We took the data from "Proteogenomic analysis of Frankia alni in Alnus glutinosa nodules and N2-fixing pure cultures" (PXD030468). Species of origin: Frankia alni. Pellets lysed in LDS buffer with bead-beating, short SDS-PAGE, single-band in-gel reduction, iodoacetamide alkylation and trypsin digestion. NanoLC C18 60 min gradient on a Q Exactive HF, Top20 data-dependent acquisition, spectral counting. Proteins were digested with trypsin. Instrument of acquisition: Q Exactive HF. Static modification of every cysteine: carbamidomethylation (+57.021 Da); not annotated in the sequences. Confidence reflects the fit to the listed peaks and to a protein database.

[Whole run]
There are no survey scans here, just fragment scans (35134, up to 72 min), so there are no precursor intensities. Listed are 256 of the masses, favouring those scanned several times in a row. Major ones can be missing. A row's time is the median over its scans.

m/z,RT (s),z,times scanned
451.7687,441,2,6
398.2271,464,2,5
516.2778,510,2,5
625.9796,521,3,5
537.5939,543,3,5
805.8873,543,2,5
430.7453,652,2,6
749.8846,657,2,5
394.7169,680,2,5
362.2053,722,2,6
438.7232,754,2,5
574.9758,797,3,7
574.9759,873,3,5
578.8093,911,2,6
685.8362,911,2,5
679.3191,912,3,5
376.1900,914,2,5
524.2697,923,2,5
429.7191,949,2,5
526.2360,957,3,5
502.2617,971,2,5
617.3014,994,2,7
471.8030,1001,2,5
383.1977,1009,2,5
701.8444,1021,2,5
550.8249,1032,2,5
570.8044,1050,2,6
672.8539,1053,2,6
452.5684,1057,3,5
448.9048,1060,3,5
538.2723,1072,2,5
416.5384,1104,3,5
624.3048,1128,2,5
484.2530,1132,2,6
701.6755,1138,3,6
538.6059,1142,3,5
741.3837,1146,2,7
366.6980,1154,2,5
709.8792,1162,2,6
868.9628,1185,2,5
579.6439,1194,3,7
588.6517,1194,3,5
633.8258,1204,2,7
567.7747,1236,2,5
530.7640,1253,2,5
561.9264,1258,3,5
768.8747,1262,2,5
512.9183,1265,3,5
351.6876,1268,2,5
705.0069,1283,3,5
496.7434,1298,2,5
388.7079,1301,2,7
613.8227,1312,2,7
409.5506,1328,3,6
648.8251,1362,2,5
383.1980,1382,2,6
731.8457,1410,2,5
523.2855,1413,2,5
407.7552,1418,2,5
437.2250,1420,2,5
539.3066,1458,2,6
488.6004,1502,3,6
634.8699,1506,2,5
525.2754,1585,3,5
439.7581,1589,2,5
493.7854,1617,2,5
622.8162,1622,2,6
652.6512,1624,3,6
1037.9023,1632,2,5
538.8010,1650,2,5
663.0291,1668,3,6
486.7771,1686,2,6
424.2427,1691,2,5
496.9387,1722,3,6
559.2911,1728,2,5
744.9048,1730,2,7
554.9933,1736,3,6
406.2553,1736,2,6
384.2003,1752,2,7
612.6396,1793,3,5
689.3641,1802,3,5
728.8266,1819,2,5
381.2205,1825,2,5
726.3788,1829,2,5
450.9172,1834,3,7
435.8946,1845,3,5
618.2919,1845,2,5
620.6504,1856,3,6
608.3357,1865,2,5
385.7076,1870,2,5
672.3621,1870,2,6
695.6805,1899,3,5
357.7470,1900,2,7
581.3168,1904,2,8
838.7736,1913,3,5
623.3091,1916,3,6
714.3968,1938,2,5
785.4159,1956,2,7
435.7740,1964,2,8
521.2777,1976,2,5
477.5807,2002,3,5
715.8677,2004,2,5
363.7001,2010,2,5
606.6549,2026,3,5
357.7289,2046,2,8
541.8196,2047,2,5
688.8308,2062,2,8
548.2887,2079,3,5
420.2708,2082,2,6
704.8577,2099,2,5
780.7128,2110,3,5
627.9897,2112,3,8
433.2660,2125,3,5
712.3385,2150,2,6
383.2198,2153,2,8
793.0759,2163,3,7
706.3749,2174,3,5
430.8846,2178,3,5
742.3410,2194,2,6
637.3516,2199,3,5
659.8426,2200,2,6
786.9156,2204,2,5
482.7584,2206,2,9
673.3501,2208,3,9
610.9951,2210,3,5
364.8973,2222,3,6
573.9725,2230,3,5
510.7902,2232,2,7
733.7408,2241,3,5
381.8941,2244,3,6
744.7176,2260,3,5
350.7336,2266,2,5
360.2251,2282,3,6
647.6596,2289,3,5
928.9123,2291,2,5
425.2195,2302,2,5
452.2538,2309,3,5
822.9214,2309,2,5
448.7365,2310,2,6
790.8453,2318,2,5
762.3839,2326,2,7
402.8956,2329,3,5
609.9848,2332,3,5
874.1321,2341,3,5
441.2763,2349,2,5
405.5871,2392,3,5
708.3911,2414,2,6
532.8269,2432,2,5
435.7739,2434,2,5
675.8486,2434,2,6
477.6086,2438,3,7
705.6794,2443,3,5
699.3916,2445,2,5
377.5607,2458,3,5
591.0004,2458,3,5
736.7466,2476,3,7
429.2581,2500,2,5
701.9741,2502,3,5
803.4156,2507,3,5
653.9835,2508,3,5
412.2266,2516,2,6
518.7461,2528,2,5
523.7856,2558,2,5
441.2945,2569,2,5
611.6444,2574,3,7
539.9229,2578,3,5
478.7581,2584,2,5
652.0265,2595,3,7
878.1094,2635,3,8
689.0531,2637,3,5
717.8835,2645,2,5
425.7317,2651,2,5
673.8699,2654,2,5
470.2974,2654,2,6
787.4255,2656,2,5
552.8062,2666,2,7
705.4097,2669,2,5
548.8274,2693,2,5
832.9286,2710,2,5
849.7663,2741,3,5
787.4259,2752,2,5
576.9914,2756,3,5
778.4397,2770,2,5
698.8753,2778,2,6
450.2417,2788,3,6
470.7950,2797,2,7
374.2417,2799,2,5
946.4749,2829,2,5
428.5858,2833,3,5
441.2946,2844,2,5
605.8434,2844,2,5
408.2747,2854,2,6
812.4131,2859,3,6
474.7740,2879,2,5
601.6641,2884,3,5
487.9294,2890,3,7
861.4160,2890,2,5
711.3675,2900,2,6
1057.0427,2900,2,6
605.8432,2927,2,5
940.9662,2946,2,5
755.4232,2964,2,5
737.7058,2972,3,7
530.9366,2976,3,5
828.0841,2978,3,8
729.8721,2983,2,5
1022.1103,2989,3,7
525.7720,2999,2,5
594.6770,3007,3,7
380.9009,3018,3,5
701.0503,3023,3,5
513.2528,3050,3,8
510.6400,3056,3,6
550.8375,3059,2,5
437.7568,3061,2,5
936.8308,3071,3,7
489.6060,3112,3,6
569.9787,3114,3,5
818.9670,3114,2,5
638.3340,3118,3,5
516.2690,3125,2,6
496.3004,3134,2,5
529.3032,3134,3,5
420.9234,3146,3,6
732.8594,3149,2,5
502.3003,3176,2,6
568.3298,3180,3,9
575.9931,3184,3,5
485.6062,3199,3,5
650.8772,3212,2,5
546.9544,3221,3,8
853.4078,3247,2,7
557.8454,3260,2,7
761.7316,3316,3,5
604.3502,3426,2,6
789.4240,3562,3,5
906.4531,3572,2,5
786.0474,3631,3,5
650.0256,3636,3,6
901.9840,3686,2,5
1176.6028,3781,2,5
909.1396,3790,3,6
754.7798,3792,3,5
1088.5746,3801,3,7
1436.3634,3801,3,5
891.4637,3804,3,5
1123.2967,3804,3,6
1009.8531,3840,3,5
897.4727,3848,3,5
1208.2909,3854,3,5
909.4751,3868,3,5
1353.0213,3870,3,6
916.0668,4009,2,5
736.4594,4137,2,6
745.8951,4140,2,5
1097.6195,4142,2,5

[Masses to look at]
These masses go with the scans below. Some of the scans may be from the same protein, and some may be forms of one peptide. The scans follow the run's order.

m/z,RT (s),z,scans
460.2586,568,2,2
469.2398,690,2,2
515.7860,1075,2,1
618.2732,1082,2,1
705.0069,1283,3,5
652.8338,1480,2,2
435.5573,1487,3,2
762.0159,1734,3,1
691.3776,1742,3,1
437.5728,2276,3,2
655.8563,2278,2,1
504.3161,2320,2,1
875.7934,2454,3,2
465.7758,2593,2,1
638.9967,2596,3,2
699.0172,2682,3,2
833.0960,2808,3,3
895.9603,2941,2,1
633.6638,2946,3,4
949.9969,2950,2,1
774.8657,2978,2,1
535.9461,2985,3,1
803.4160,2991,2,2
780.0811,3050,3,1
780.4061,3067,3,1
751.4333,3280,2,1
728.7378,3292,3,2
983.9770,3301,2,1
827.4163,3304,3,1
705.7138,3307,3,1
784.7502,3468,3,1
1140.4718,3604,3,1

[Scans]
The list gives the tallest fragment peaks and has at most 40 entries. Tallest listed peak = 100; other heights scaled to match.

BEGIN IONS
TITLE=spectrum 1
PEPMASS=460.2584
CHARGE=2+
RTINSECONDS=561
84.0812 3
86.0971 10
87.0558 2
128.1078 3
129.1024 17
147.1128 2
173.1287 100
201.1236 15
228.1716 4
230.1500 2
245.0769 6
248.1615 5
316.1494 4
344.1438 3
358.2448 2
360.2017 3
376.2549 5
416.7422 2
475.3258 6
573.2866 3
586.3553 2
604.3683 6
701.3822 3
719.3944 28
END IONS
Matched peaks: 147.1128 (y1), 248.1615 (y2), 376.2549 (y3), 475.3258 (y4), 604.3683 (y5), 719.3944 (y6), 360.2017 (y6++), 416.7422 (y7++), 201.1236 (b2), 316.1494 (b3), 129.1024 (y1-H2O), 230.1500 (y2-H2O), 358.2448 (y3-H2O), 586.3553 (y5-H2O), 701.3822 (y6-H2O), 173.1287 (a2), 228.1716 (internal-VK), 245.0769 (internal-DE), 344.1438 (internal-DEV), 84.0812 (imm(K-NH3)), 86.0971 (imm(L/I))
Top candidate: SIDEVKTK, 99%
From: DNA-directed RNA polymerase subunit alpha (rpoA, Q0RRP3)

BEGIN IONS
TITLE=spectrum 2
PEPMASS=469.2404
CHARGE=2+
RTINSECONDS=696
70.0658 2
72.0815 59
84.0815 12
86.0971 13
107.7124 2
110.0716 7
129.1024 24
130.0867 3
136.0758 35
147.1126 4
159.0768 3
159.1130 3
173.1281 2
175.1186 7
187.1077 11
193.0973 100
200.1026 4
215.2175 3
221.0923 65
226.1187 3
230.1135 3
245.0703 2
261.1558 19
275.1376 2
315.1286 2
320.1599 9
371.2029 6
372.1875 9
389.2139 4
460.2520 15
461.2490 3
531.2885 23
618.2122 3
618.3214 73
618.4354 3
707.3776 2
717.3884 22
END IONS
Matched peaks: 147.1126 (y1), 261.1558 (y2), 389.2139 (y3), 460.2520 (y4), 531.2885 (y5), 618.3214 (y6), 717.3884 (y7), 221.0923 (b2), 320.1599 (b3), 129.1024 (y1-H2O), 130.0867 (y1-NH3), 371.2029 (y3-H2O), 372.1875 (y3-NH3), 193.0973 (a2), 159.0768 (internal-SA), 159.1130 (internal-VS-CO), 187.1077 (internal-VS), 200.1026 (internal-AQ), 230.1135 (internal-SAA), 72.0815 (imm(V)), 84.0815 (imm(K-NH3)), 136.0758 (imm(Y))
Top candidate: GYVSAAQNK, 99%
From: DNA-directed RNA polymerase subunit alpha (rpoA, Q0RRP3)

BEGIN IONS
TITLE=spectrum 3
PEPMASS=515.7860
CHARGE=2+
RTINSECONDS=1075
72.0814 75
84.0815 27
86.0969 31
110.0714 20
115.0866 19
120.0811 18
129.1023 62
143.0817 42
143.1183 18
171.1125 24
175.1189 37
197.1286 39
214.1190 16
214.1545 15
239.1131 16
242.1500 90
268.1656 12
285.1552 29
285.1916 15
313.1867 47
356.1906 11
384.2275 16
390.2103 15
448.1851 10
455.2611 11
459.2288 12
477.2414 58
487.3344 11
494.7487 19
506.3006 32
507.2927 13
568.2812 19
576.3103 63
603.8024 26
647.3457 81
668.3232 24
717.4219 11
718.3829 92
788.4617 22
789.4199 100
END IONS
Matched peaks: 175.1189 (y1), 390.2103 (y4), 477.2414 (y5), 576.3103 (y6), 647.3457 (y7), 718.3829 (y8), 789.4199 (y9), 143.0817 (b2), 242.1500 (b3), 313.1867 (b4), 384.2275 (b5), 455.2611 (b6), 459.2288 (y5-H2O), 115.0866 (a2), 214.1545 (a3), 285.1916 (a4), 143.1183 (internal-AV-CO), 171.1125 (internal-AV), 214.1190 (internal-AAA), 72.0814 (imm(V))
Top candidate: AAVAAAVSSGAR, 99%
From: Cytidine deaminase (Cytidine aminohydrolase) (CDA) (FRAAL2012, Q0RP72)

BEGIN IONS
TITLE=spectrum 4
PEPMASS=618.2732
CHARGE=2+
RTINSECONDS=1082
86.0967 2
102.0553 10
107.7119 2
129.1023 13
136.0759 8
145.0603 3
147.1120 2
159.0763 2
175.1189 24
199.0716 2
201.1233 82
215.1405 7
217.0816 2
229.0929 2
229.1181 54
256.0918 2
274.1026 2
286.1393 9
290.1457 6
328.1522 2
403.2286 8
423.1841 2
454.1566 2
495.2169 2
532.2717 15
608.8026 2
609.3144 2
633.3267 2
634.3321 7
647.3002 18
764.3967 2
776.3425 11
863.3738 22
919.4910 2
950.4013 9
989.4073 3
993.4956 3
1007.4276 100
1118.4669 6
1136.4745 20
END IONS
Matched peaks: 175.1189 (y1), 290.1457 (y2), 403.2286 (y3), 532.2717 (y4), 647.3002 (y5), 776.3425 (y6), 863.3738 (y7), 950.4013 (y8), 1007.4276 (y9), 1136.4745 (y10), 229.1181 (b2), 286.1393 (b3), 423.1841 (y7-H2O++), 989.4073 (y9-H2O), 495.2169 (y9-H2O++), 1118.4669 (y10-H2O), 201.1233 (a2), 145.0603 (internal-GS), 199.0716 (internal-SE-H2O), 217.0816 (internal-SE), 256.0918 (internal-EGS-H2O), 274.1026 (internal-EGS), 86.0967 (imm(L/I)), 102.0553 (imm(E))
Top candidate: VEGSSEDELDR, 99%
From: S-adenosylmethionine synthase (metK, Q0RF87)

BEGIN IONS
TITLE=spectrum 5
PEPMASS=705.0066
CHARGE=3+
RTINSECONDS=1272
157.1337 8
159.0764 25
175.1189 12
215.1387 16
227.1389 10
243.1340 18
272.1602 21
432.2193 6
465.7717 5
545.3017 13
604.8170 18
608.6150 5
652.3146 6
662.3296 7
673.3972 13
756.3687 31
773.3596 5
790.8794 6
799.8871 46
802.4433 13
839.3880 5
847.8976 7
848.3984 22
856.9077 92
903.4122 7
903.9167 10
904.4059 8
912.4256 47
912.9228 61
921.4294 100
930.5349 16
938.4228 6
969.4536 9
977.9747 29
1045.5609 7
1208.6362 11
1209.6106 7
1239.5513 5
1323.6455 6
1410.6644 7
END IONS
Matched peaks: no assignments
Top candidate: no peptide assigned

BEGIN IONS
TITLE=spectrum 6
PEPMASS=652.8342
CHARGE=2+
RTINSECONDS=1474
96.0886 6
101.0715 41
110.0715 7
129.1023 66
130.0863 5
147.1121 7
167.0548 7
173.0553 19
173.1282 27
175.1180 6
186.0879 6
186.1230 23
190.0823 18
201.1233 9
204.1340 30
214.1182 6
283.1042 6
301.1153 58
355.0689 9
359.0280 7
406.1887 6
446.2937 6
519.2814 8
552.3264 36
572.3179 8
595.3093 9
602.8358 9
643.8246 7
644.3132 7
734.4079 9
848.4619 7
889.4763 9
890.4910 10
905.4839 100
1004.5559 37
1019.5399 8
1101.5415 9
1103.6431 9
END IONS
Matched peaks: 147.1121 (y1), 204.1340 (y2), 572.3179 (y5), 848.4619 (y7), 905.4839 (y8), 1004.5559 (y9), 595.3093 (y11++), 173.0553 (b2), 301.1153 (b3), 1101.5415 (b10), 129.1023 (y1-H2O), 130.0863 (y1-NH3), 186.1230 (y2-H2O), 283.1042 (b3-H2O), 643.8246 (p-H2O++), 644.3132 (p-NH3++), 186.0879 (internal-GQ), 101.0715 (imm(Q))
Top candidate: DGQVGYLRPDGK, 99%
From: S-adenosylmethionine synthase (metK, Q0RF87)

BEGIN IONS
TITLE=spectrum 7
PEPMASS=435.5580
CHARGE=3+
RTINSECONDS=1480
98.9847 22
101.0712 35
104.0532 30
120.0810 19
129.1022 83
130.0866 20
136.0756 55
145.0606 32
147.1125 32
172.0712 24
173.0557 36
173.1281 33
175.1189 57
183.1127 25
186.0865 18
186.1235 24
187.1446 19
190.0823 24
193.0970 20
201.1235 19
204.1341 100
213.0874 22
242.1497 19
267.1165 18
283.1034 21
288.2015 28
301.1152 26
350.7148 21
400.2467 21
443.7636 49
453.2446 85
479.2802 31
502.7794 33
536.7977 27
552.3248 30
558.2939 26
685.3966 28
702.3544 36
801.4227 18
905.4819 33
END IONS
The same neutral mass as scan 6, at another charge and at about the same time. Recurring here: scan 6's b2, b3, y1, y2 and y8.
Matched peaks: 147.1125 (y1), 204.1341 (y2), 685.3966 (y6), 905.4819 (y8), 453.2446 (y8++), 502.7794 (y9++), 173.0557 (b2), 301.1152 (b3), 129.1022 (y1-H2O), 130.0866 (y1-NH3), 186.1235 (y2-H2O), 558.2939 (y10-NH3++), 283.1034 (b3-H2O), 145.0606 (a2), 186.0865 (internal-GQ), 213.0874 (internal-PD), 101.0712 (imm(Q)), 136.0756 (imm(Y))
Top candidate: DGQVGYLRPDGK, 99%
From: S-adenosylmethionine synthase (metK, Q0RF87)

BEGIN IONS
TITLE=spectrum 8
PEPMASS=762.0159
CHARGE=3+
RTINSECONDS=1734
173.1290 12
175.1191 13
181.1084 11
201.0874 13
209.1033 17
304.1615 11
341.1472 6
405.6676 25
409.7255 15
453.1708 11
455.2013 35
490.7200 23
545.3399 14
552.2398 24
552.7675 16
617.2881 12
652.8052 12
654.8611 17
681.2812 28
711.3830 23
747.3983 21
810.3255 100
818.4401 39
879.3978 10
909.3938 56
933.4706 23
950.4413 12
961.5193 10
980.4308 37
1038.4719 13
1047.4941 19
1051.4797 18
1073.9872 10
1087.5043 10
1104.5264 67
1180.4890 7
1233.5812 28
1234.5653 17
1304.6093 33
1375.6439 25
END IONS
Matched peaks: 175.1191 (y1), 304.1615 (y2), 545.3399 (y4), 747.3983 (y6), 818.4401 (y7), 409.7255 (y7++), 933.4706 (y8), 1104.5264 (y10), 552.7675 (y10++), 1233.5812 (y11), 617.2881 (y11++), 1304.6093 (y12), 652.8052 (y12++), 1375.6439 (y13), 1038.4719 (y19++), 1073.9872 (y20++), 209.1033 (b2), 453.1708 (b4), 552.2398 (b5), 681.2812 (b6), 341.1472 (b6++), 810.3255 (b7), 405.6676 (b7++), 909.3938 (b8), 455.2013 (b8++), 980.4308 (b9), 490.7200 (b9++), 1051.4797 (b10), 1087.5043 (y10-NH3), 181.1084 (a2), 201.0874 (internal-AE)
Top candidate: HADEVEEVAAEGNDASDLKER, 99%
From: Prokaryotic ubiquitin-like protein Pup (pup, Q0RLT9)

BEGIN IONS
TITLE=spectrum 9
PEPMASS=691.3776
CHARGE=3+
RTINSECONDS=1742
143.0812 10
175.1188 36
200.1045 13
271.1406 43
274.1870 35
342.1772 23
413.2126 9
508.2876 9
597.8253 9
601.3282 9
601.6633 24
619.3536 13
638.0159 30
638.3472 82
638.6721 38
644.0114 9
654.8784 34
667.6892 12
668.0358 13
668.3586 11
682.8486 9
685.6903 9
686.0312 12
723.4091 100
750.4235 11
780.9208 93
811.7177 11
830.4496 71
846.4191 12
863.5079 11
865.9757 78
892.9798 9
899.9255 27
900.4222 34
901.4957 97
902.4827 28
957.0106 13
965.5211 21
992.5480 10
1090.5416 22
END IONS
Matched peaks: 175.1188 (y1), 619.3536 (y13++), 654.8784 (y14++), 723.4091 (y15++), 780.9208 (y16++), 830.4496 (y17++), 865.9757 (y18++), 901.4957 (y19++), 601.3282 (y19+++), 965.5211 (y20++), 143.0812 (b2), 271.1406 (b3), 342.1772 (b4), 413.2126 (b5), 892.9798 (y19-NH3++), 957.0106 (y20-NH3++), 685.6903 (p-NH3+++), 200.1045 (internal-AQ)
Top candidate: AAQAAVDHANAALGGVGGRPLR, 90%
From: High-affinity branched chain amino acid ABC transporter, amino acid-binding protein (FRAAL0792, Q0RSK1)

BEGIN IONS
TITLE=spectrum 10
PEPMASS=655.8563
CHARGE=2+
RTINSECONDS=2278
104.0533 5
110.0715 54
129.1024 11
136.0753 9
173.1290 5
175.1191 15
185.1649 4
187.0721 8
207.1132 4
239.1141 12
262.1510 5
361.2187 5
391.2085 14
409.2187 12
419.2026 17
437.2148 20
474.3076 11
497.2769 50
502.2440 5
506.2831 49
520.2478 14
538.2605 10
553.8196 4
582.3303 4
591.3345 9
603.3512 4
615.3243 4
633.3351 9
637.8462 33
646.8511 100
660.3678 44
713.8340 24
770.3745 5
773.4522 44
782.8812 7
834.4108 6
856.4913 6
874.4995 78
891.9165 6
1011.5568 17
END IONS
Matched peaks: 175.1191 (y1), 262.1510 (y2), 361.2187 (y3), 474.3076 (y4), 603.3512 (y5), 660.3678 (y6), 773.4522 (y7), 874.4995 (y8), 1011.5568 (y9), 506.2831 (y9++), 591.3345 (y11++), 187.0721 (b2), 437.2148 (b4), 538.2605 (b5), 856.4913 (y8-H2O), 497.2769 (y9-H2O++), 553.8196 (y10-H2O++), 582.3303 (y11-H2O++), 520.2478 (b5-H2O), 633.3351 (b6-H2O), 409.2187 (a4), 646.8511 (p-H2O++), 239.1141 (internal-HT), 110.0715 (imm(H))
Top candidate: EGIHTIGELVSR, 99%
From: DNA-directed RNA polymerase subunit alpha (rpoA, Q0RRP3)

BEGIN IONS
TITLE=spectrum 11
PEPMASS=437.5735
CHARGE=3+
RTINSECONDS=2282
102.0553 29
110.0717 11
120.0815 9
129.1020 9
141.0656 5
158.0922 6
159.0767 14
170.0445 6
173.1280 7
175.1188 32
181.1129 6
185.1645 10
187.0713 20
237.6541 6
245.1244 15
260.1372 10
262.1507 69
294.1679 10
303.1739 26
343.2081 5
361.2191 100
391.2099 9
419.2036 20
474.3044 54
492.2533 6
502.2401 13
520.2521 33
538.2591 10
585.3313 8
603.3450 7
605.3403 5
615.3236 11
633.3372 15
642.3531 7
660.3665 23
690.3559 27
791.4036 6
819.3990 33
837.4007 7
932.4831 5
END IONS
The same neutral mass as scan 10, in a different charge state and at about the same time. The peaks in common include scan 10's b2, b5, y1, y2, y3, y4, y5 and y6.
Matched peaks: 175.1188 (y1), 262.1507 (y2), 361.2191 (y3), 181.1129 (y3++), 474.3044 (y4), 237.6541 (y4++), 603.3450 (y5), 660.3665 (y6), 187.0713 (b2), 538.2591 (b5), 837.4007 (b8), 419.2036 (b8++), 158.0922 (y1-NH3), 245.1244 (y2-NH3), 343.2081 (y3-H2O), 585.3313 (y5-H2O), 642.3531 (y6-H2O), 520.2521 (b5-H2O), 633.3372 (b6-H2O), 690.3559 (b7-H2O), 819.3990 (b8-H2O), 932.4831 (b9-H2O), 102.0553 (a1), 159.0767 (a2), 110.0717 (imm(H))
Top candidate: EGIHTIGELVSR, 99%
From: DNA-directed RNA polymerase subunit alpha (rpoA, Q0RRP3)

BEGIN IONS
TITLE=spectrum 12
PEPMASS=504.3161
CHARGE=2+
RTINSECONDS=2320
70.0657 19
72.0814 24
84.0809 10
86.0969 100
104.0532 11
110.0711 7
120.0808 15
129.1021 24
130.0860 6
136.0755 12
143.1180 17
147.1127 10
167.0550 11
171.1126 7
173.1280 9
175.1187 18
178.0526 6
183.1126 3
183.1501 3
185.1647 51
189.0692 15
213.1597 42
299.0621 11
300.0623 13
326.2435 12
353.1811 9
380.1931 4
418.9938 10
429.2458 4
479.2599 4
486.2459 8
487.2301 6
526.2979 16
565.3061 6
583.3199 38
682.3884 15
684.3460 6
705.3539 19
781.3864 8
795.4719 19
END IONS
Matched peaks: 147.1127 (y1), 429.2458 (y5), 526.2979 (y6), 583.3199 (y7), 682.3884 (y8), 795.4719 (y9), 213.1597 (b2), 326.2435 (b3), 129.1021 (y1-H2O), 130.0860 (y1-NH3), 185.1647 (a2), 380.1931 (internal-PPGAG), 70.0657 (imm(P)), 72.0814 (imm(V)), 84.0809 (imm(K-NH3)), 86.0969 (imm(L/I))
Top candidate: LVLVGPPGAGK, 99%
From: Adenylate kinase (adk, Q0RRQ0)

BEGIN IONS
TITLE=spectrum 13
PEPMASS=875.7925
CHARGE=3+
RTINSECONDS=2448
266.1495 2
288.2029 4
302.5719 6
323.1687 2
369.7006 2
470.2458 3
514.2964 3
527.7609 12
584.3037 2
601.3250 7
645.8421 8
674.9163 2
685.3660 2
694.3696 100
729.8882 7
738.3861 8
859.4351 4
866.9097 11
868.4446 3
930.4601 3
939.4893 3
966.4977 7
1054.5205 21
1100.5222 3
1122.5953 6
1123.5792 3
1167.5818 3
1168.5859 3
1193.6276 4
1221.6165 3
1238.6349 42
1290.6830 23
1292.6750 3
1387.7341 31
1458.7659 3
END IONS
Matched peaks: 288.2029 (y2), 514.2964 (y4), 601.3250 (y5), 738.3861 (y6), 369.7006 (y6++), 966.4977 (y8), 1122.5953 (y10), 1193.6276 (y11), 1290.6830 (y12), 645.8421 (y12++), 1387.7341 (y13), 694.3696 (y13++), 1458.7659 (y14), 729.8882 (y14++), 868.4446 (b9), 939.4893 (b10), 470.2458 (b10++), 1054.5205 (b11), 527.7609 (b11++), 584.3037 (b12++), 1238.6349 (b13), 685.3660 (y13-H2O++), 1221.6165 (b13-NH3), 266.1495 (internal-APP), 323.1687 (internal-PPAG)
Top candidate: KQGPGEVTAADIAPPAGVEVHSPELR, 99%
From: DNA-directed RNA polymerase subunit alpha (rpoA, Q0RRP3)

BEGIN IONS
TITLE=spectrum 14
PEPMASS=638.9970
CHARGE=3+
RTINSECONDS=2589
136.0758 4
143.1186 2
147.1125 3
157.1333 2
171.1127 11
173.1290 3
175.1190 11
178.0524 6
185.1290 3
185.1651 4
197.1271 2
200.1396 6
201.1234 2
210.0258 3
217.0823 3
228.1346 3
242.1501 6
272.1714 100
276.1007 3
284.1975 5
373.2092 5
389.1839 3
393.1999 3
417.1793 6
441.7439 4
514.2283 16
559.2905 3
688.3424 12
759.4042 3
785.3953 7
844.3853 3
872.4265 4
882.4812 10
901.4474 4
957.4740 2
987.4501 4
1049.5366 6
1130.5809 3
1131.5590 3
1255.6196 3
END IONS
Matched peaks: 175.1190 (y1), 272.1714 (y2), 688.3424 (y6), 785.3953 (y7), 393.1999 (y7++), 872.4265 (y8), 987.4501 (y9), 901.4474 (y17++), 171.1127 (b2), 242.1501 (b3), 389.1839 (b4), 559.2905 (b6), 1130.5809 (b11), 143.1186 (a2), 276.1007 (internal-GAM[Oxidation]), 417.1793 (internal-PGFD), 514.2283 (internal-PPGFD)
Top candidate: LGAM[Oxidation]GLQLKDSPPGFDPR, 99%
From: DNA-directed RNA polymerase subunit alpha (rpoA, Q0RRP3)

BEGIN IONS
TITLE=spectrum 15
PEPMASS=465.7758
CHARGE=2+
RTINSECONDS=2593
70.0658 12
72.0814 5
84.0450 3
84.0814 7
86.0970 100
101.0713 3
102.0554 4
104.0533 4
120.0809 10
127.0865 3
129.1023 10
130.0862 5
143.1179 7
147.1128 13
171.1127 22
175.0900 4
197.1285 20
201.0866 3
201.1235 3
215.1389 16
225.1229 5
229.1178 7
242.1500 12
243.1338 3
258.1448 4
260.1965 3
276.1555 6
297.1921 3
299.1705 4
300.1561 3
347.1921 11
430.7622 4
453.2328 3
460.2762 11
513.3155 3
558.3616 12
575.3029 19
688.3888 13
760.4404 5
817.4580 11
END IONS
Matched peaks: 147.1128 (y1), 260.1965 (y2), 558.3616 (y5), 760.4404 (y7), 817.4580 (y8), 171.1127 (b2), 242.1500 (b3), 129.1023 (y1-H2O), 130.0862 (y1-NH3), 143.1179 (a2), 299.1705 (internal-GLQ), 84.0450 (imm(Q-NH3)), 84.0814 (imm(K-NH3)), 86.0970 (imm(L/I)), 101.0713 (imm(Q)), 104.0533 (imm(M))
Top candidate: LGAMGLQLK, 99%
From: DNA-directed RNA polymerase subunit alpha (rpoA, Q0RRP3)

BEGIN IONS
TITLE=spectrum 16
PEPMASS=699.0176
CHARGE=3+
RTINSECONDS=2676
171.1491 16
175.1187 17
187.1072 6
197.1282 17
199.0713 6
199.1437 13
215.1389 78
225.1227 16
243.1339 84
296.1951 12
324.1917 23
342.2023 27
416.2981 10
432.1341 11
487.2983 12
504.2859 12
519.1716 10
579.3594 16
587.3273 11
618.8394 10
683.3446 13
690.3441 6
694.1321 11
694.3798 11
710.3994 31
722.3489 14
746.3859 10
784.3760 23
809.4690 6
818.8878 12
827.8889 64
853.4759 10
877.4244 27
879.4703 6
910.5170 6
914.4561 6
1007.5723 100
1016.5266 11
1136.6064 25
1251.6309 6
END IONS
Matched peaks: 416.2981 (y3), 579.3594 (y4), 710.3994 (y5), 809.4690 (y6), 910.5170 (y7), 1007.5723 (y8), 504.2859 (y8++), 1136.6064 (y9), 1251.6309 (y10), 683.3446 (y11++), 784.3760 (y13++), 827.8889 (y14++), 877.4244 (y15++), 243.1339 (b2), 342.2023 (b3), 818.8878 (y14-H2O++), 225.1227 (b2-H2O), 324.1917 (b3-H2O), 215.1389 (a2), 171.1491 (internal-VV-CO), 187.1072 (internal-VS), 199.1437 (internal-VV), 432.1341 (internal-SDND)
Top candidate: ELVVSSDNDEPTVMYLRK, 99%
From: DNA-directed RNA polymerase subunit alpha (rpoA, Q0RRP3)

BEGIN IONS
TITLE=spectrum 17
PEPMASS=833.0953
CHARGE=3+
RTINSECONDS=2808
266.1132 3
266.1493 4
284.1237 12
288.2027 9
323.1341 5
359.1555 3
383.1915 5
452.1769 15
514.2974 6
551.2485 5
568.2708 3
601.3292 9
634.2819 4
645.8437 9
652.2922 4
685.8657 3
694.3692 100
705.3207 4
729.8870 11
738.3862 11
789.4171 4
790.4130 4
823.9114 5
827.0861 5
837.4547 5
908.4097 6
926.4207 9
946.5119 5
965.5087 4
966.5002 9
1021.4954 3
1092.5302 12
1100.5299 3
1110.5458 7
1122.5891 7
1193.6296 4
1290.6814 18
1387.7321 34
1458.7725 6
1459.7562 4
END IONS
Relative to scan 13, this peptide measures about 128.09 Da lighter. Shared peaks include that scan's y10, y11, y12, y12++, y13, y13++, y14 and y14++. Shifted by that mass: that scan's b11 to 926.4207 (b10 here), b13 to 1110.5458 (b12 here).
Matched peaks: 288.2027 (y2), 514.2974 (y4), 601.3292 (y5), 738.3862 (y6), 837.4547 (y7), 966.5002 (y8), 1122.5891 (y10), 1193.6296 (y11), 1290.6814 (y12), 645.8437 (y12++), 1387.7321 (y13), 694.3692 (y13++), 1458.7725 (y14), 729.8870 (y14++), 965.5087 (y19++), 790.4130 (y24+++), 568.2708 (b6), 926.4207 (b10), 1110.5458 (b12), 266.1132 (b3-NH3), 323.1341 (b4-NH3), 452.1769 (b5-NH3), 551.2485 (b6-NH3), 652.2922 (b7-NH3), 908.4097 (b10-H2O), 1021.4954 (b11-H2O), 1092.5302 (b12-H2O), 827.0861 (p-H2O+++), 266.1493 (internal-APP), 284.1237 (internal-PGE), 359.1555 (internal-TAAD), 383.1915 (internal-PGEV)
Top candidate: QGPGEVTAADIAPPAGVEVHSPELR, 99%
From: DNA-directed RNA polymerase subunit alpha (rpoA, Q0RRP3)

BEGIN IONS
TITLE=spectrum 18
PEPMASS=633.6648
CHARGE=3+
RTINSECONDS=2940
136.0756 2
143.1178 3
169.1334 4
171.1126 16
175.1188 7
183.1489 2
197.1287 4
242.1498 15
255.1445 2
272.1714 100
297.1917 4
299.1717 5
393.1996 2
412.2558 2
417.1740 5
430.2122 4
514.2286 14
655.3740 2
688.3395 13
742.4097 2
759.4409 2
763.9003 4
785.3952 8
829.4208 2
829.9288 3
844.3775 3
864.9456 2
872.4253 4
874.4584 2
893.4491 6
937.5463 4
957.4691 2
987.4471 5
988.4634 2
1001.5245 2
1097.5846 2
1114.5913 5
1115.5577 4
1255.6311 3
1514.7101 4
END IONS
Compared with scan 14, this peptide measures about 16.00 Da lighter. The peaks in common include that scan's b3, y1, y2, y6, y7, y7++, y8 and y9. Shifted by that mass, divided by the ion's charge: that scan's b11 to 1114.5913, y17++ to 893.4491.
Matched peaks: 175.1188 (y1), 272.1714 (y2), 688.3395 (y6), 785.3952 (y7), 393.1996 (y7++), 872.4253 (y8), 987.4471 (y9), 763.9003 (y14++), 829.4208 (y15++), 864.9456 (y16++), 893.4491 (y17++), 171.1126 (b2), 242.1498 (b3), 430.2122 (b5), 1114.5913 (b11), 255.1445 (y2-NH3), 143.1178 (a2), 299.1717 (internal-GLQ), 412.2558 (internal-GLQL), 417.1740 (internal-PGFD), 514.2286 (internal-PPGFD), 829.9288 (y15++ isotope)
Top candidate: LGAMGLQLKDSPPGFDPR, 99%
From: DNA-directed RNA polymerase subunit alpha (rpoA, Q0RRP3)

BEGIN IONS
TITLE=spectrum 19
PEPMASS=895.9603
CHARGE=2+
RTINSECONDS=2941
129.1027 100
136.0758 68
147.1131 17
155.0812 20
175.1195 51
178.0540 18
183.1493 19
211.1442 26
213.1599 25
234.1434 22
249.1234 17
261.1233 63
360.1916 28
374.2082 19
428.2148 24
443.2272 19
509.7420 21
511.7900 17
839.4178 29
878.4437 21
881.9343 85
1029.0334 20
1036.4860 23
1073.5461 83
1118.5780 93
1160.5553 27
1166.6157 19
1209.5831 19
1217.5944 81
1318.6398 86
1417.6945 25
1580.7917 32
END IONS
Matched peaks: 147.1131 (y1), 234.1434 (y2), 1073.5461 (y10), 1217.5944 (y12), 1318.6398 (y13), 1417.6945 (y14), 1580.7917 (y15), 839.4178 (y16++), 211.1442 (b2), 374.2082 (b3), 129.1027 (y1-H2O), 183.1493 (a2), 261.1233 (internal-PY), 360.1916 (internal-PYV), 136.0758 (imm(Y))
Top candidate: IPYVTGSPQLSGELDSK, 95%
From: High-affinity branched chain amino acid ABC transporter, amino acid-binding protein (FRAAL0792, Q0RSK1)

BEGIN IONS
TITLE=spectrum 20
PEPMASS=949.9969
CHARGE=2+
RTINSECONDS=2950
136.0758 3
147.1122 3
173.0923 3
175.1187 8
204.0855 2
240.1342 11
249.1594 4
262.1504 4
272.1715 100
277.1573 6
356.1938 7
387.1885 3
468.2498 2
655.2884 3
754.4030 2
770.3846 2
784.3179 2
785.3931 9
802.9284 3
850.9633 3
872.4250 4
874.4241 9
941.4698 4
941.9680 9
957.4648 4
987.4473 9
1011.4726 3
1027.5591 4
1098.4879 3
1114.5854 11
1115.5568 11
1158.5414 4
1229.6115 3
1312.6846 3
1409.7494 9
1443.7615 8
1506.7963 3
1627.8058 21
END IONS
The same neutral mass as scan 18, at another charge and at about the same time. Recurring here: scan 18's b11, y1, y2, y7, y8 and y9.
Matched peaks: 175.1187 (y1), 272.1715 (y2), 785.3931 (y7), 872.4250 (y8), 987.4473 (y9), 1115.5568 (y10), 1027.5591 (b10), 1114.5854 (b11), 1627.8058 (b16), 941.4698 (p-NH3++), 941.9680 (p-NH3++ isotope)
Top candidate: LGAMGLQLKDSPPGFDPR, 90%
From: DNA-directed RNA polymerase subunit alpha (rpoA, Q0RRP3)

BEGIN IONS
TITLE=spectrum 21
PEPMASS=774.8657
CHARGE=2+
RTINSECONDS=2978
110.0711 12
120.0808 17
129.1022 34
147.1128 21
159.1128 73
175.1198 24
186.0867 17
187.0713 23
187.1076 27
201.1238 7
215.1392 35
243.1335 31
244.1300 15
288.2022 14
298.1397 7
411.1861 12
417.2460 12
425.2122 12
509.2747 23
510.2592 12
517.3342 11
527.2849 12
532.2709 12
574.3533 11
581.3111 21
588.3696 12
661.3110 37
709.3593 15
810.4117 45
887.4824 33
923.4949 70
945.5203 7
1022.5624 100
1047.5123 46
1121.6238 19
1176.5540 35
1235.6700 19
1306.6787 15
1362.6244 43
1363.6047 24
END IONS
Matched peaks: no assignments
Top candidate: unassigned

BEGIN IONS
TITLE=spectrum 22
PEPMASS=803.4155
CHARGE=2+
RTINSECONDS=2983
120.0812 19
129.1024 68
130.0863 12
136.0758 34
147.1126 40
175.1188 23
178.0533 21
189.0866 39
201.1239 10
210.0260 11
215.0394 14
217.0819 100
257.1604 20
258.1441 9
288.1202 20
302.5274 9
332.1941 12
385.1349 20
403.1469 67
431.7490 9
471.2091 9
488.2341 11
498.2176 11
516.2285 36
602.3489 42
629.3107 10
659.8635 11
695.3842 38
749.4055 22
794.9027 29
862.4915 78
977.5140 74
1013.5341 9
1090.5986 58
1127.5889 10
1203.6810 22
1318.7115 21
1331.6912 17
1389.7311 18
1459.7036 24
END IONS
Matched peaks: 147.1126 (y1), 332.1941 (y3), 749.4055 (y6), 862.4915 (y7), 431.7490 (y7++), 977.5140 (y8), 1090.5986 (y9), 1203.6810 (y10), 602.3489 (y10++), 1318.7115 (y11), 659.8635 (y11++), 1389.7311 (y12), 695.3842 (y12++), 217.0819 (b2), 288.1202 (b3), 403.1469 (b4), 516.2285 (b5), 629.3107 (b6), 1013.5341 (b9), 1127.5889 (b10), 1459.7036 (b13), 129.1024 (y1-H2O), 130.0863 (y1-NH3), 257.1604 (y2-H2O), 258.1441 (y2-NH3), 385.1349 (b4-H2O), 498.2176 (b5-H2O), 189.0866 (a2), 488.2341 (a5), 794.9027 (p-NH3++), 120.0812 (imm(F))
Top candidate: SEADLLDIRNFGQK, 99%
From: DNA-directed RNA polymerase subunit alpha (rpoA, Q0RRP3)

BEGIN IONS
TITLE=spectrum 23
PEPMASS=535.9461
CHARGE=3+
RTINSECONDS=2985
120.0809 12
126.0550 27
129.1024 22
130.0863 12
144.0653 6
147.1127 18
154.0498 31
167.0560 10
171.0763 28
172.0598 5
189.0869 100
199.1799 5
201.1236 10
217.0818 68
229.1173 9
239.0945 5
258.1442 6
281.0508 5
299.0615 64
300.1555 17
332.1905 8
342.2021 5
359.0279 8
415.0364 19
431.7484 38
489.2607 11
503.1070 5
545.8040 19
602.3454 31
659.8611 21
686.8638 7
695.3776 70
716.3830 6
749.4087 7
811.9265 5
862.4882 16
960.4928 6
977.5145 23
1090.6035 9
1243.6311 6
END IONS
Same neutral mass as scan 22, at another charge and at about the same time. The peaks in common include that scan's y6, y7, y7++, y8, y9, y10++, y11++ and y12++.
Matched peaks: 147.1127 (y1), 332.1905 (y3), 749.4087 (y6), 862.4882 (y7), 431.7484 (y7++), 977.5145 (y8), 489.2607 (y8++), 1090.6035 (y9), 545.8040 (y9++), 602.3454 (y10++), 659.8611 (y11++), 695.3776 (y12++), 217.0818 (b2), 129.1024 (y1-H2O), 130.0863 (y1-NH3), 258.1442 (y2-NH3), 960.4928 (y8-NH3), 686.8638 (y12-NH3++), 189.0869 (a2), 201.1236 (internal-DL-CO), 229.1173 (internal-DL), 300.1555 (internal-ADL), 342.2021 (internal-DLL), 120.0809 (imm(F))
Top candidate: SEADLLDIRNFGQK, 99%
From: DNA-directed RNA polymerase subunit alpha (rpoA, Q0RRP3)

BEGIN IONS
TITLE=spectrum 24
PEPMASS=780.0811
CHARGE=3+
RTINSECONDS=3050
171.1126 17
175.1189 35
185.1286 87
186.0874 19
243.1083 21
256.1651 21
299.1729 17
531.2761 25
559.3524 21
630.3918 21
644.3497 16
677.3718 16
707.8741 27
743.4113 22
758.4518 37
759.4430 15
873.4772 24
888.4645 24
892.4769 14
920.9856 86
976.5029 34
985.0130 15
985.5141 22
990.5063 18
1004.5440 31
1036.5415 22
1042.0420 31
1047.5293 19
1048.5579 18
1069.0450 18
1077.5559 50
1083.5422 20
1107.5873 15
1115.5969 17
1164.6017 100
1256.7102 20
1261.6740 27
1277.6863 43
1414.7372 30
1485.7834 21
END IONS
Matched peaks: 175.1189 (y1), 559.3524 (y5), 630.3918 (y6), 758.4518 (y7), 873.4772 (y8), 1036.5415 (y9), 1107.5873 (y10), 1164.6017 (y11), 1277.6863 (y12), 1414.7372 (y13), 707.8741 (y13++), 1485.7834 (y14), 892.4769 (y17++), 920.9856 (y18++), 985.0130 (y19++), 1042.0420 (y20++), 1077.5559 (y21++), 185.1286 (b2), 256.1651 (b3), 531.2761 (b11++), 1069.0450 (y21-NH3++), 171.1126 (internal-LG), 186.0874 (internal-AN), 243.1083 (internal-NQ), 299.1729 (internal-LAN), 985.5141 (y19++ isotope)
Top candidate: ALANQGNALAHLGAYDQATAVLR, 99%
From: Tetratricopeptide repeat protein (FRAAL1827, Q0RPQ3)

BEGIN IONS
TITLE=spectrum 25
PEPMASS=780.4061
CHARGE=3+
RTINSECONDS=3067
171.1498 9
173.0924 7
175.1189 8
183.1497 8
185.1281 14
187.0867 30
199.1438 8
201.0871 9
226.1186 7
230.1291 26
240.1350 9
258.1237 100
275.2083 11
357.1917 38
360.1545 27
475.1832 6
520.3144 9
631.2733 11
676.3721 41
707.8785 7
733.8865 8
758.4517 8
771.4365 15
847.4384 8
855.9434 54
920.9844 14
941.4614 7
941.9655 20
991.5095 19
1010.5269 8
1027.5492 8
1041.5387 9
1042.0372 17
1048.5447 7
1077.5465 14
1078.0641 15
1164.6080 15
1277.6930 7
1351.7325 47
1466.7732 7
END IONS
Matched peaks: 175.1189 (y1), 758.4517 (y7), 1164.6080 (y11), 1277.6930 (y12), 707.8785 (y13++), 920.9844 (y18++), 1078.0641 (y21++), 185.1281 (b2), 733.8865 (b15++), 941.4614 (b19++)
Top candidate: ALAN[Deamidated]QGNALAHLGAYDQATAVLR, 35%; alternatively ALANQGNALAHLGAYDQATAVLR via the M+1 peak, 25%; alternatively ALANQ[Deamidated]GNALAHLGAYDQATAVLR, 20%; alternatively other, 20%
From: Tetratricopeptide repeat protein (FRAAL1827, Q0RPQ3)

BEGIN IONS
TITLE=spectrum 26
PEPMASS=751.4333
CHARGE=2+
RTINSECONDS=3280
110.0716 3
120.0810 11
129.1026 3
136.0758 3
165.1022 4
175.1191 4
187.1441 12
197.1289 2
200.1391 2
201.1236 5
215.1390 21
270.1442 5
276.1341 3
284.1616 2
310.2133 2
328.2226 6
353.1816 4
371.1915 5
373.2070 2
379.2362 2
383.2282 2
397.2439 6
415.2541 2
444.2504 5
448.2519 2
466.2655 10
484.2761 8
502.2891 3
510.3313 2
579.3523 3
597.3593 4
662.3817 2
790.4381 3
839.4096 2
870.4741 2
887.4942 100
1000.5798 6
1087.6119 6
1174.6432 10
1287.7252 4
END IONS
Matched peaks: 175.1191 (y1), 662.3817 (y6), 790.4381 (y8), 887.4942 (y9), 444.2504 (y9++), 1000.5798 (y10), 1087.6119 (y11), 1174.6432 (y12), 1287.7252 (y13), 215.1390 (b2), 328.2226 (b3), 415.2541 (b4), 502.2891 (b5), 870.4741 (y9-NH3), 197.1289 (b2-H2O), 310.2133 (b3-H2O), 397.2439 (b4-H2O), 484.2761 (b5-H2O), 597.3593 (b6-H2O), 187.1441 (a2), 201.1236 (internal-LS)
Top candidate: TLLSSIPGASVTSIR, 99%
From: DNA-directed RNA polymerase subunit alpha (rpoA, Q0RRP3)

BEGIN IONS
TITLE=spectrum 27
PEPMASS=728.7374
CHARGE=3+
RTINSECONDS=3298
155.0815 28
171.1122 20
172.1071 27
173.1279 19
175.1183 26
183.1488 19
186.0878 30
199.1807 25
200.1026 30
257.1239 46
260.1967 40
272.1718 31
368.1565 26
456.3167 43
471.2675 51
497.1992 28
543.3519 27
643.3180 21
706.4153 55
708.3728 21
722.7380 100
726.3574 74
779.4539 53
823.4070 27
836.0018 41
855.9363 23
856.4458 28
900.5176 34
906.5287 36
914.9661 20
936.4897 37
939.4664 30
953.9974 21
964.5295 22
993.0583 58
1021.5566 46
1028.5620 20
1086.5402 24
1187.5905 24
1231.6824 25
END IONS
Matched peaks: 260.1967 (y2), 456.3167 (y4), 543.3519 (y5), 706.4153 (y6), 906.5287 (y8), 1021.5566 (y9), 1231.6824 (y11), 779.4539 (y14++), 836.0018 (y15++), 900.5176 (y16++), 993.0583 (y18++), 1028.5620 (y19++), 200.1026 (b2), 257.1239 (b3), 368.1565 (b4-NH3), 497.1992 (b5-NH3), 823.4070 (b8-NH3), 936.4897 (b9-NH3), 855.9363 (b16-H2O++), 856.4458 (b16-NH3++), 953.9974 (b18-H2O++), 172.1071 (a2), 722.7380 (p-H2O+++), 171.1122 (internal-IG), 186.0878 (internal-GQ)
Top candidate: QAGQEIGRIPIDSIYSPVLK, 99%
From: DNA-directed RNA polymerase subunit alpha (rpoA, Q0RRP3)

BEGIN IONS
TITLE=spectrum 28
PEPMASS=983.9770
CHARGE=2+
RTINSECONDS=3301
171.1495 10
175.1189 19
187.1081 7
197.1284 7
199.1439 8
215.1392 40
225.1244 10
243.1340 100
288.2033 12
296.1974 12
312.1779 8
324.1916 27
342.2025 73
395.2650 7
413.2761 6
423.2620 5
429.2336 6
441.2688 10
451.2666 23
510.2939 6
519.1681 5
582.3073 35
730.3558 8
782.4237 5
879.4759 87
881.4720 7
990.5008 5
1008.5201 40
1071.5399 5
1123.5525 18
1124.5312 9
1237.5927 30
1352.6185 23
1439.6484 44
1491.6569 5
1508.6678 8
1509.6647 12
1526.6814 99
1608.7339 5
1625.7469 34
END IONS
Compared with scan 16, the neutral mass is about 128.09 Da lighter. The peaks in common include that scan's b2 and b3. Moved by the same mass: that scan's y3 to 288.2033 (y2 here), y4 to 451.2666 (y3 here), y5 to 582.3073 (y4 here), y7 to 782.4237 (y6 here), y8 to 879.4759 (y7 here).
Matched peaks: 175.1189 (y1), 288.2033 (y2), 451.2666 (y3), 582.3073 (y4), 782.4237 (y6), 879.4759 (y7), 1008.5201 (y8), 1123.5525 (y9), 1237.5927 (y10), 1352.6185 (y11), 1439.6484 (y12), 1526.6814 (y13), 1625.7469 (y14), 243.1340 (b2), 342.2025 (b3), 441.2688 (b4), 730.3558 (b7), 990.5008 (y8-H2O), 1508.6678 (y13-H2O), 1509.6647 (y13-NH3), 1608.7339 (y14-NH3), 225.1244 (b2-H2O), 324.1916 (b3-H2O), 423.2620 (b4-H2O), 510.2939 (b5-H2O), 215.1392 (a2), 413.2761 (a4), 171.1495 (internal-VV-CO), 187.1081 (internal-VS), 199.1439 (internal-VV)
Top candidate: ELVVSSDNDEPTVMYLR, 99%
From: DNA-directed RNA polymerase subunit alpha (rpoA, Q0RRP3)

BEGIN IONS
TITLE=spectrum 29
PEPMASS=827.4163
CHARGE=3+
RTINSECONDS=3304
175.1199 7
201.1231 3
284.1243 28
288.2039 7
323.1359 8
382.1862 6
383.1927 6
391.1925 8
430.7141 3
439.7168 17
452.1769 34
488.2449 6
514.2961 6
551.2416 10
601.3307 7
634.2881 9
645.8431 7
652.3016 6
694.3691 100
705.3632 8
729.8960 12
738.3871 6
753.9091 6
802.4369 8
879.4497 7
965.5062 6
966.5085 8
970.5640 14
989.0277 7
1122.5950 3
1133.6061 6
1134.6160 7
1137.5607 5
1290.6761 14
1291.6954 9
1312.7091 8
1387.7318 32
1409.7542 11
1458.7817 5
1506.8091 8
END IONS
Against scan 17, the neutral mass is about 17.04 Da lighter. The peaks in common include that scan's y10, y12, y12++, y13, y13++, y14, y14++ and y19++. Moved by the same mass: scan 17's b6 to 551.2416.
Matched peaks: 175.1199 (y1), 288.2039 (y2), 514.2961 (y4), 601.3307 (y5), 738.3871 (y6), 966.5085 (y8), 1122.5950 (y10), 1290.6761 (y12), 645.8431 (y12++), 1387.7318 (y13), 694.3691 (y13++), 1458.7817 (y14), 729.8960 (y14++), 879.4497 (y17++), 965.5062 (y19++), 323.1359 (b4), 452.1769 (b5), 551.2416 (b6), 652.3016 (b7), 634.2881 (b7-H2O), 201.1231 (internal-VT), 284.1243 (internal-PGE), 383.1927 (internal-PGEV)
Top candidate: [Gln->pyro-Glu]-QGPGEVTAADIAPPAGVEVHSPELR, 99%
From: DNA-directed RNA polymerase subunit alpha (rpoA, Q0RRP3)

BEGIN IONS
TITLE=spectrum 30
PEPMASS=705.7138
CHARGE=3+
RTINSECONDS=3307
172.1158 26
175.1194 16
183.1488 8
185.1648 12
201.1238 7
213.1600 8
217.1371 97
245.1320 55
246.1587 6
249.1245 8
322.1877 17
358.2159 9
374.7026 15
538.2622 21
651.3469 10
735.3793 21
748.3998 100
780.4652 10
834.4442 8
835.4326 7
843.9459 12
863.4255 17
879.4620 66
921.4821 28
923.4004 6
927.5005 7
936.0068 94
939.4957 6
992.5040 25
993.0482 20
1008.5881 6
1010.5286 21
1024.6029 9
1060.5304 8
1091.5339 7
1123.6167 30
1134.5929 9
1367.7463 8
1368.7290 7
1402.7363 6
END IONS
Matched peaks: 175.1194 (y1), 322.1877 (y2), 538.2622 (y4), 651.3469 (y5), 748.3998 (y6), 374.7026 (y6++), 863.4255 (y7), 1091.5339 (y9), 843.9459 (y14++), 879.4620 (y15++), 936.0068 (y16++), 245.1320 (b2), 358.2159 (b3), 1024.6029 (b9), 1367.7463 (b12), 835.4326 (y14-NH3++), 927.5005 (y16-NH3++), 217.1371 (a2), 185.1648 (internal-LV-CO), 201.1238 (internal-IS), 213.1600 (internal-LV)
Top candidate: MLIAQRPTLVEDPISEFR, 99%
From: DNA-directed RNA polymerase subunit alpha (rpoA, Q0RRP3)

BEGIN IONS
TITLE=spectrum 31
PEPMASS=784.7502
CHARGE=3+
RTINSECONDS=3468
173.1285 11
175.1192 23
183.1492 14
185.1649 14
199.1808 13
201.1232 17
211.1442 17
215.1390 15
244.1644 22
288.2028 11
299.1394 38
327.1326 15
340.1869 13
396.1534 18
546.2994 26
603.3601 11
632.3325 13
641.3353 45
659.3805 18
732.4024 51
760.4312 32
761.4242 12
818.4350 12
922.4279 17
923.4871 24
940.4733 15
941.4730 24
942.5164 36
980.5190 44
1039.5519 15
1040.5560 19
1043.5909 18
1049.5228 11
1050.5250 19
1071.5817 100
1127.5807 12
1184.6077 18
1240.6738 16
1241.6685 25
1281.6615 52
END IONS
Matched peaks: 175.1192 (y1), 288.2028 (y2), 546.2994 (y5), 659.3805 (y6), 760.4312 (y7), 923.4871 (y8), 980.5190 (y9), 1127.5807 (y10), 1184.6077 (y11), 1281.6615 (y12), 641.3353 (y12++), 603.3601 (b5), 732.4024 (b6), 1071.5817 (b9), 632.3325 (y12-H2O++), 1043.5909 (a9), 173.1285 (internal-SL-CO), 183.1492 (internal-PL-CO), 201.1232 (internal-SL), 211.1442 (internal-PL), 215.1390 (internal-TL), 340.1869 (internal-IEP)
Top candidate: SRFVIEPLEPGFGYTLGNSLR, 99%
From: DNA-directed RNA polymerase subunit alpha (rpoA, Q0RRP3)

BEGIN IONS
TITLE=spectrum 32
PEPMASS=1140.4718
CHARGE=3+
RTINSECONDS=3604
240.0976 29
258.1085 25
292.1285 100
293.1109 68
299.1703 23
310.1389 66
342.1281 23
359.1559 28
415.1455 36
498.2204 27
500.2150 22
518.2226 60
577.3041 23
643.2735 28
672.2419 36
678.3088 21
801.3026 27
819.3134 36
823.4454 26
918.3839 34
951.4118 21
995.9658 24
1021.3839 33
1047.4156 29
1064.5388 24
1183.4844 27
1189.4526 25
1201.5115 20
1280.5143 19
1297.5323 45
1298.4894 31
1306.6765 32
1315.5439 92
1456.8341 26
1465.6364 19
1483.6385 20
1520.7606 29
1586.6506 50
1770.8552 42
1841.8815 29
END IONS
Matched peaks: 310.1389 (y2), 1586.6506 (y14), 299.1703 (b3), 678.3088 (b6), 951.4118 (b9), 1201.5115 (b11), 1315.5439 (b12), 1483.6385 (b14), 292.1285 (y2-H2O), 293.1109 (y2-NH3), 498.2204 (b5-NH3), 1183.4844 (b11-H2O), 1297.5323 (b12-H2O), 1465.6364 (b14-H2O), 240.0976 (internal-GAE-H2O), 258.1085 (internal-GAE), 359.1559 (internal-TEQ), 415.1455 (internal-DPSD), 518.2226 (internal-PAFSD)
Top candidate: QAVDTYGTDSYNPAFSDPSDDGAEFVETEQY via the M+1 peak, 90%
From: DNA-directed RNA polymerase subunit alpha (rpoA, Q0RRP3)

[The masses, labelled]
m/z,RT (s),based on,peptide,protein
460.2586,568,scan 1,SIDEVKTK,rpoA
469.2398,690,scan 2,GYVSAAQNK,rpoA
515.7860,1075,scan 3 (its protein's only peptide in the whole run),AAVAAAVSSGAR,Cytidine deaminase (Cytidine aminohydrolase) (CDA) (Q0RP72) (rests on one peptide)
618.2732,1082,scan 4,VEGSSEDELDR,metK
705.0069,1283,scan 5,unknown,-
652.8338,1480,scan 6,DGQVGYLRPDGK,metK
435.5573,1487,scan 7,DGQVGYLRPDGK,metK
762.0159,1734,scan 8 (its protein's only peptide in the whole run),HADEVEEVAAEGNDASDLKER,pup (rests on one peptide)
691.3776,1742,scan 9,AAQAAVDHANAALGGVGGRPLR,"High-affinity branched chain amino acid ABC transporter, amino acid-binding protein (Q0RSK1)"
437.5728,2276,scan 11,EGIHTIGELVSR,rpoA
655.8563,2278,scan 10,EGIHTIGELVSR,rpoA
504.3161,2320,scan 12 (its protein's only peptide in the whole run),LVLVGPPGAGK,adk (rests on one peptide)
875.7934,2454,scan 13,KQGPGEVTAADIAPPAGVEVHSPELR,rpoA
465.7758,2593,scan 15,LGAMGLQLK,rpoA
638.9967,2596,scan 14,LGAM[Oxidation]GLQLKDSPPGFDPR,rpoA
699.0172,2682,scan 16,ELVVSSDNDEPTVMYLRK,rpoA
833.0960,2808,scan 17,QGPGEVTAADIAPPAGVEVHSPELR,rpoA
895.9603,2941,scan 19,IPYVTGSPQLSGELDSK,"High-affinity branched chain amino acid ABC transporter, amino acid-binding protein (Q0RSK1)"
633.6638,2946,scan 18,LGAMGLQLKDSPPGFDPR,rpoA
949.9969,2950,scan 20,LGAMGLQLKDSPPGFDPR,rpoA
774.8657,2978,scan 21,unknown,-
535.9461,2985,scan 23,SEADLLDIRNFGQK,rpoA
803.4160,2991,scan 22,SEADLLDIRNFGQK,rpoA
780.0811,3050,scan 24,ALANQGNALAHLGAYDQATAVLR,Tetratricopeptide repeat protein (Q0RPQ3)
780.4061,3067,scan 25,ALAN[Deamidated]QGNALAHLGAYDQATAVLR (modification uncertain),Tetratricopeptide repeat protein (Q0RPQ3)
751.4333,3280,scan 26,TLLSSIPGASVTSIR,rpoA
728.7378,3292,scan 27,QAGQEIGRIPIDSIYSPVLK,rpoA
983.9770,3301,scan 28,ELVVSSDNDEPTVMYLR,rpoA
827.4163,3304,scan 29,[Gln->pyro-Glu]-QGPGEVTAADIAPPAGVEVHSPELR,rpoA
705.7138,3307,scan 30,MLIAQRPTLVEDPISEFR,rpoA
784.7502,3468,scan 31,SRFVIEPLEPGFGYTLGNSLR,rpoA
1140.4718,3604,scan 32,QAVDTYGTDSYNPAFSDPSDDGAEFVETEQY via the M+1 peak,rpoA

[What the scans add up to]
- Scans 1, 2, 10, 11, 13, 14, 15, 16, 17, 18, 20, 22, 23, 26, 27, 28, 29, 30, 31 and 32: 15 peptides of DNA-directed RNA polymerase subunit alpha (rpoA, Q0RRP3). These scans cover residues 1-39, 41-55, 82-124, 145-173 and 267-349 of its 349 residues.
- Scans 4, 6 and 7: 2 peptides of S-adenosylmethionine synthase (metK, Q0RF87). These scans cover residues 115-125 and 166-177 of its 398 residues.
- Scans 9 and 19: 2 peptides of High-affinity branched chain amino acid ABC transporter, amino acid-binding protein (FRAAL0792, Q0RSK1). These scans cover residues 22-43 and 91-107 of its 363 residues.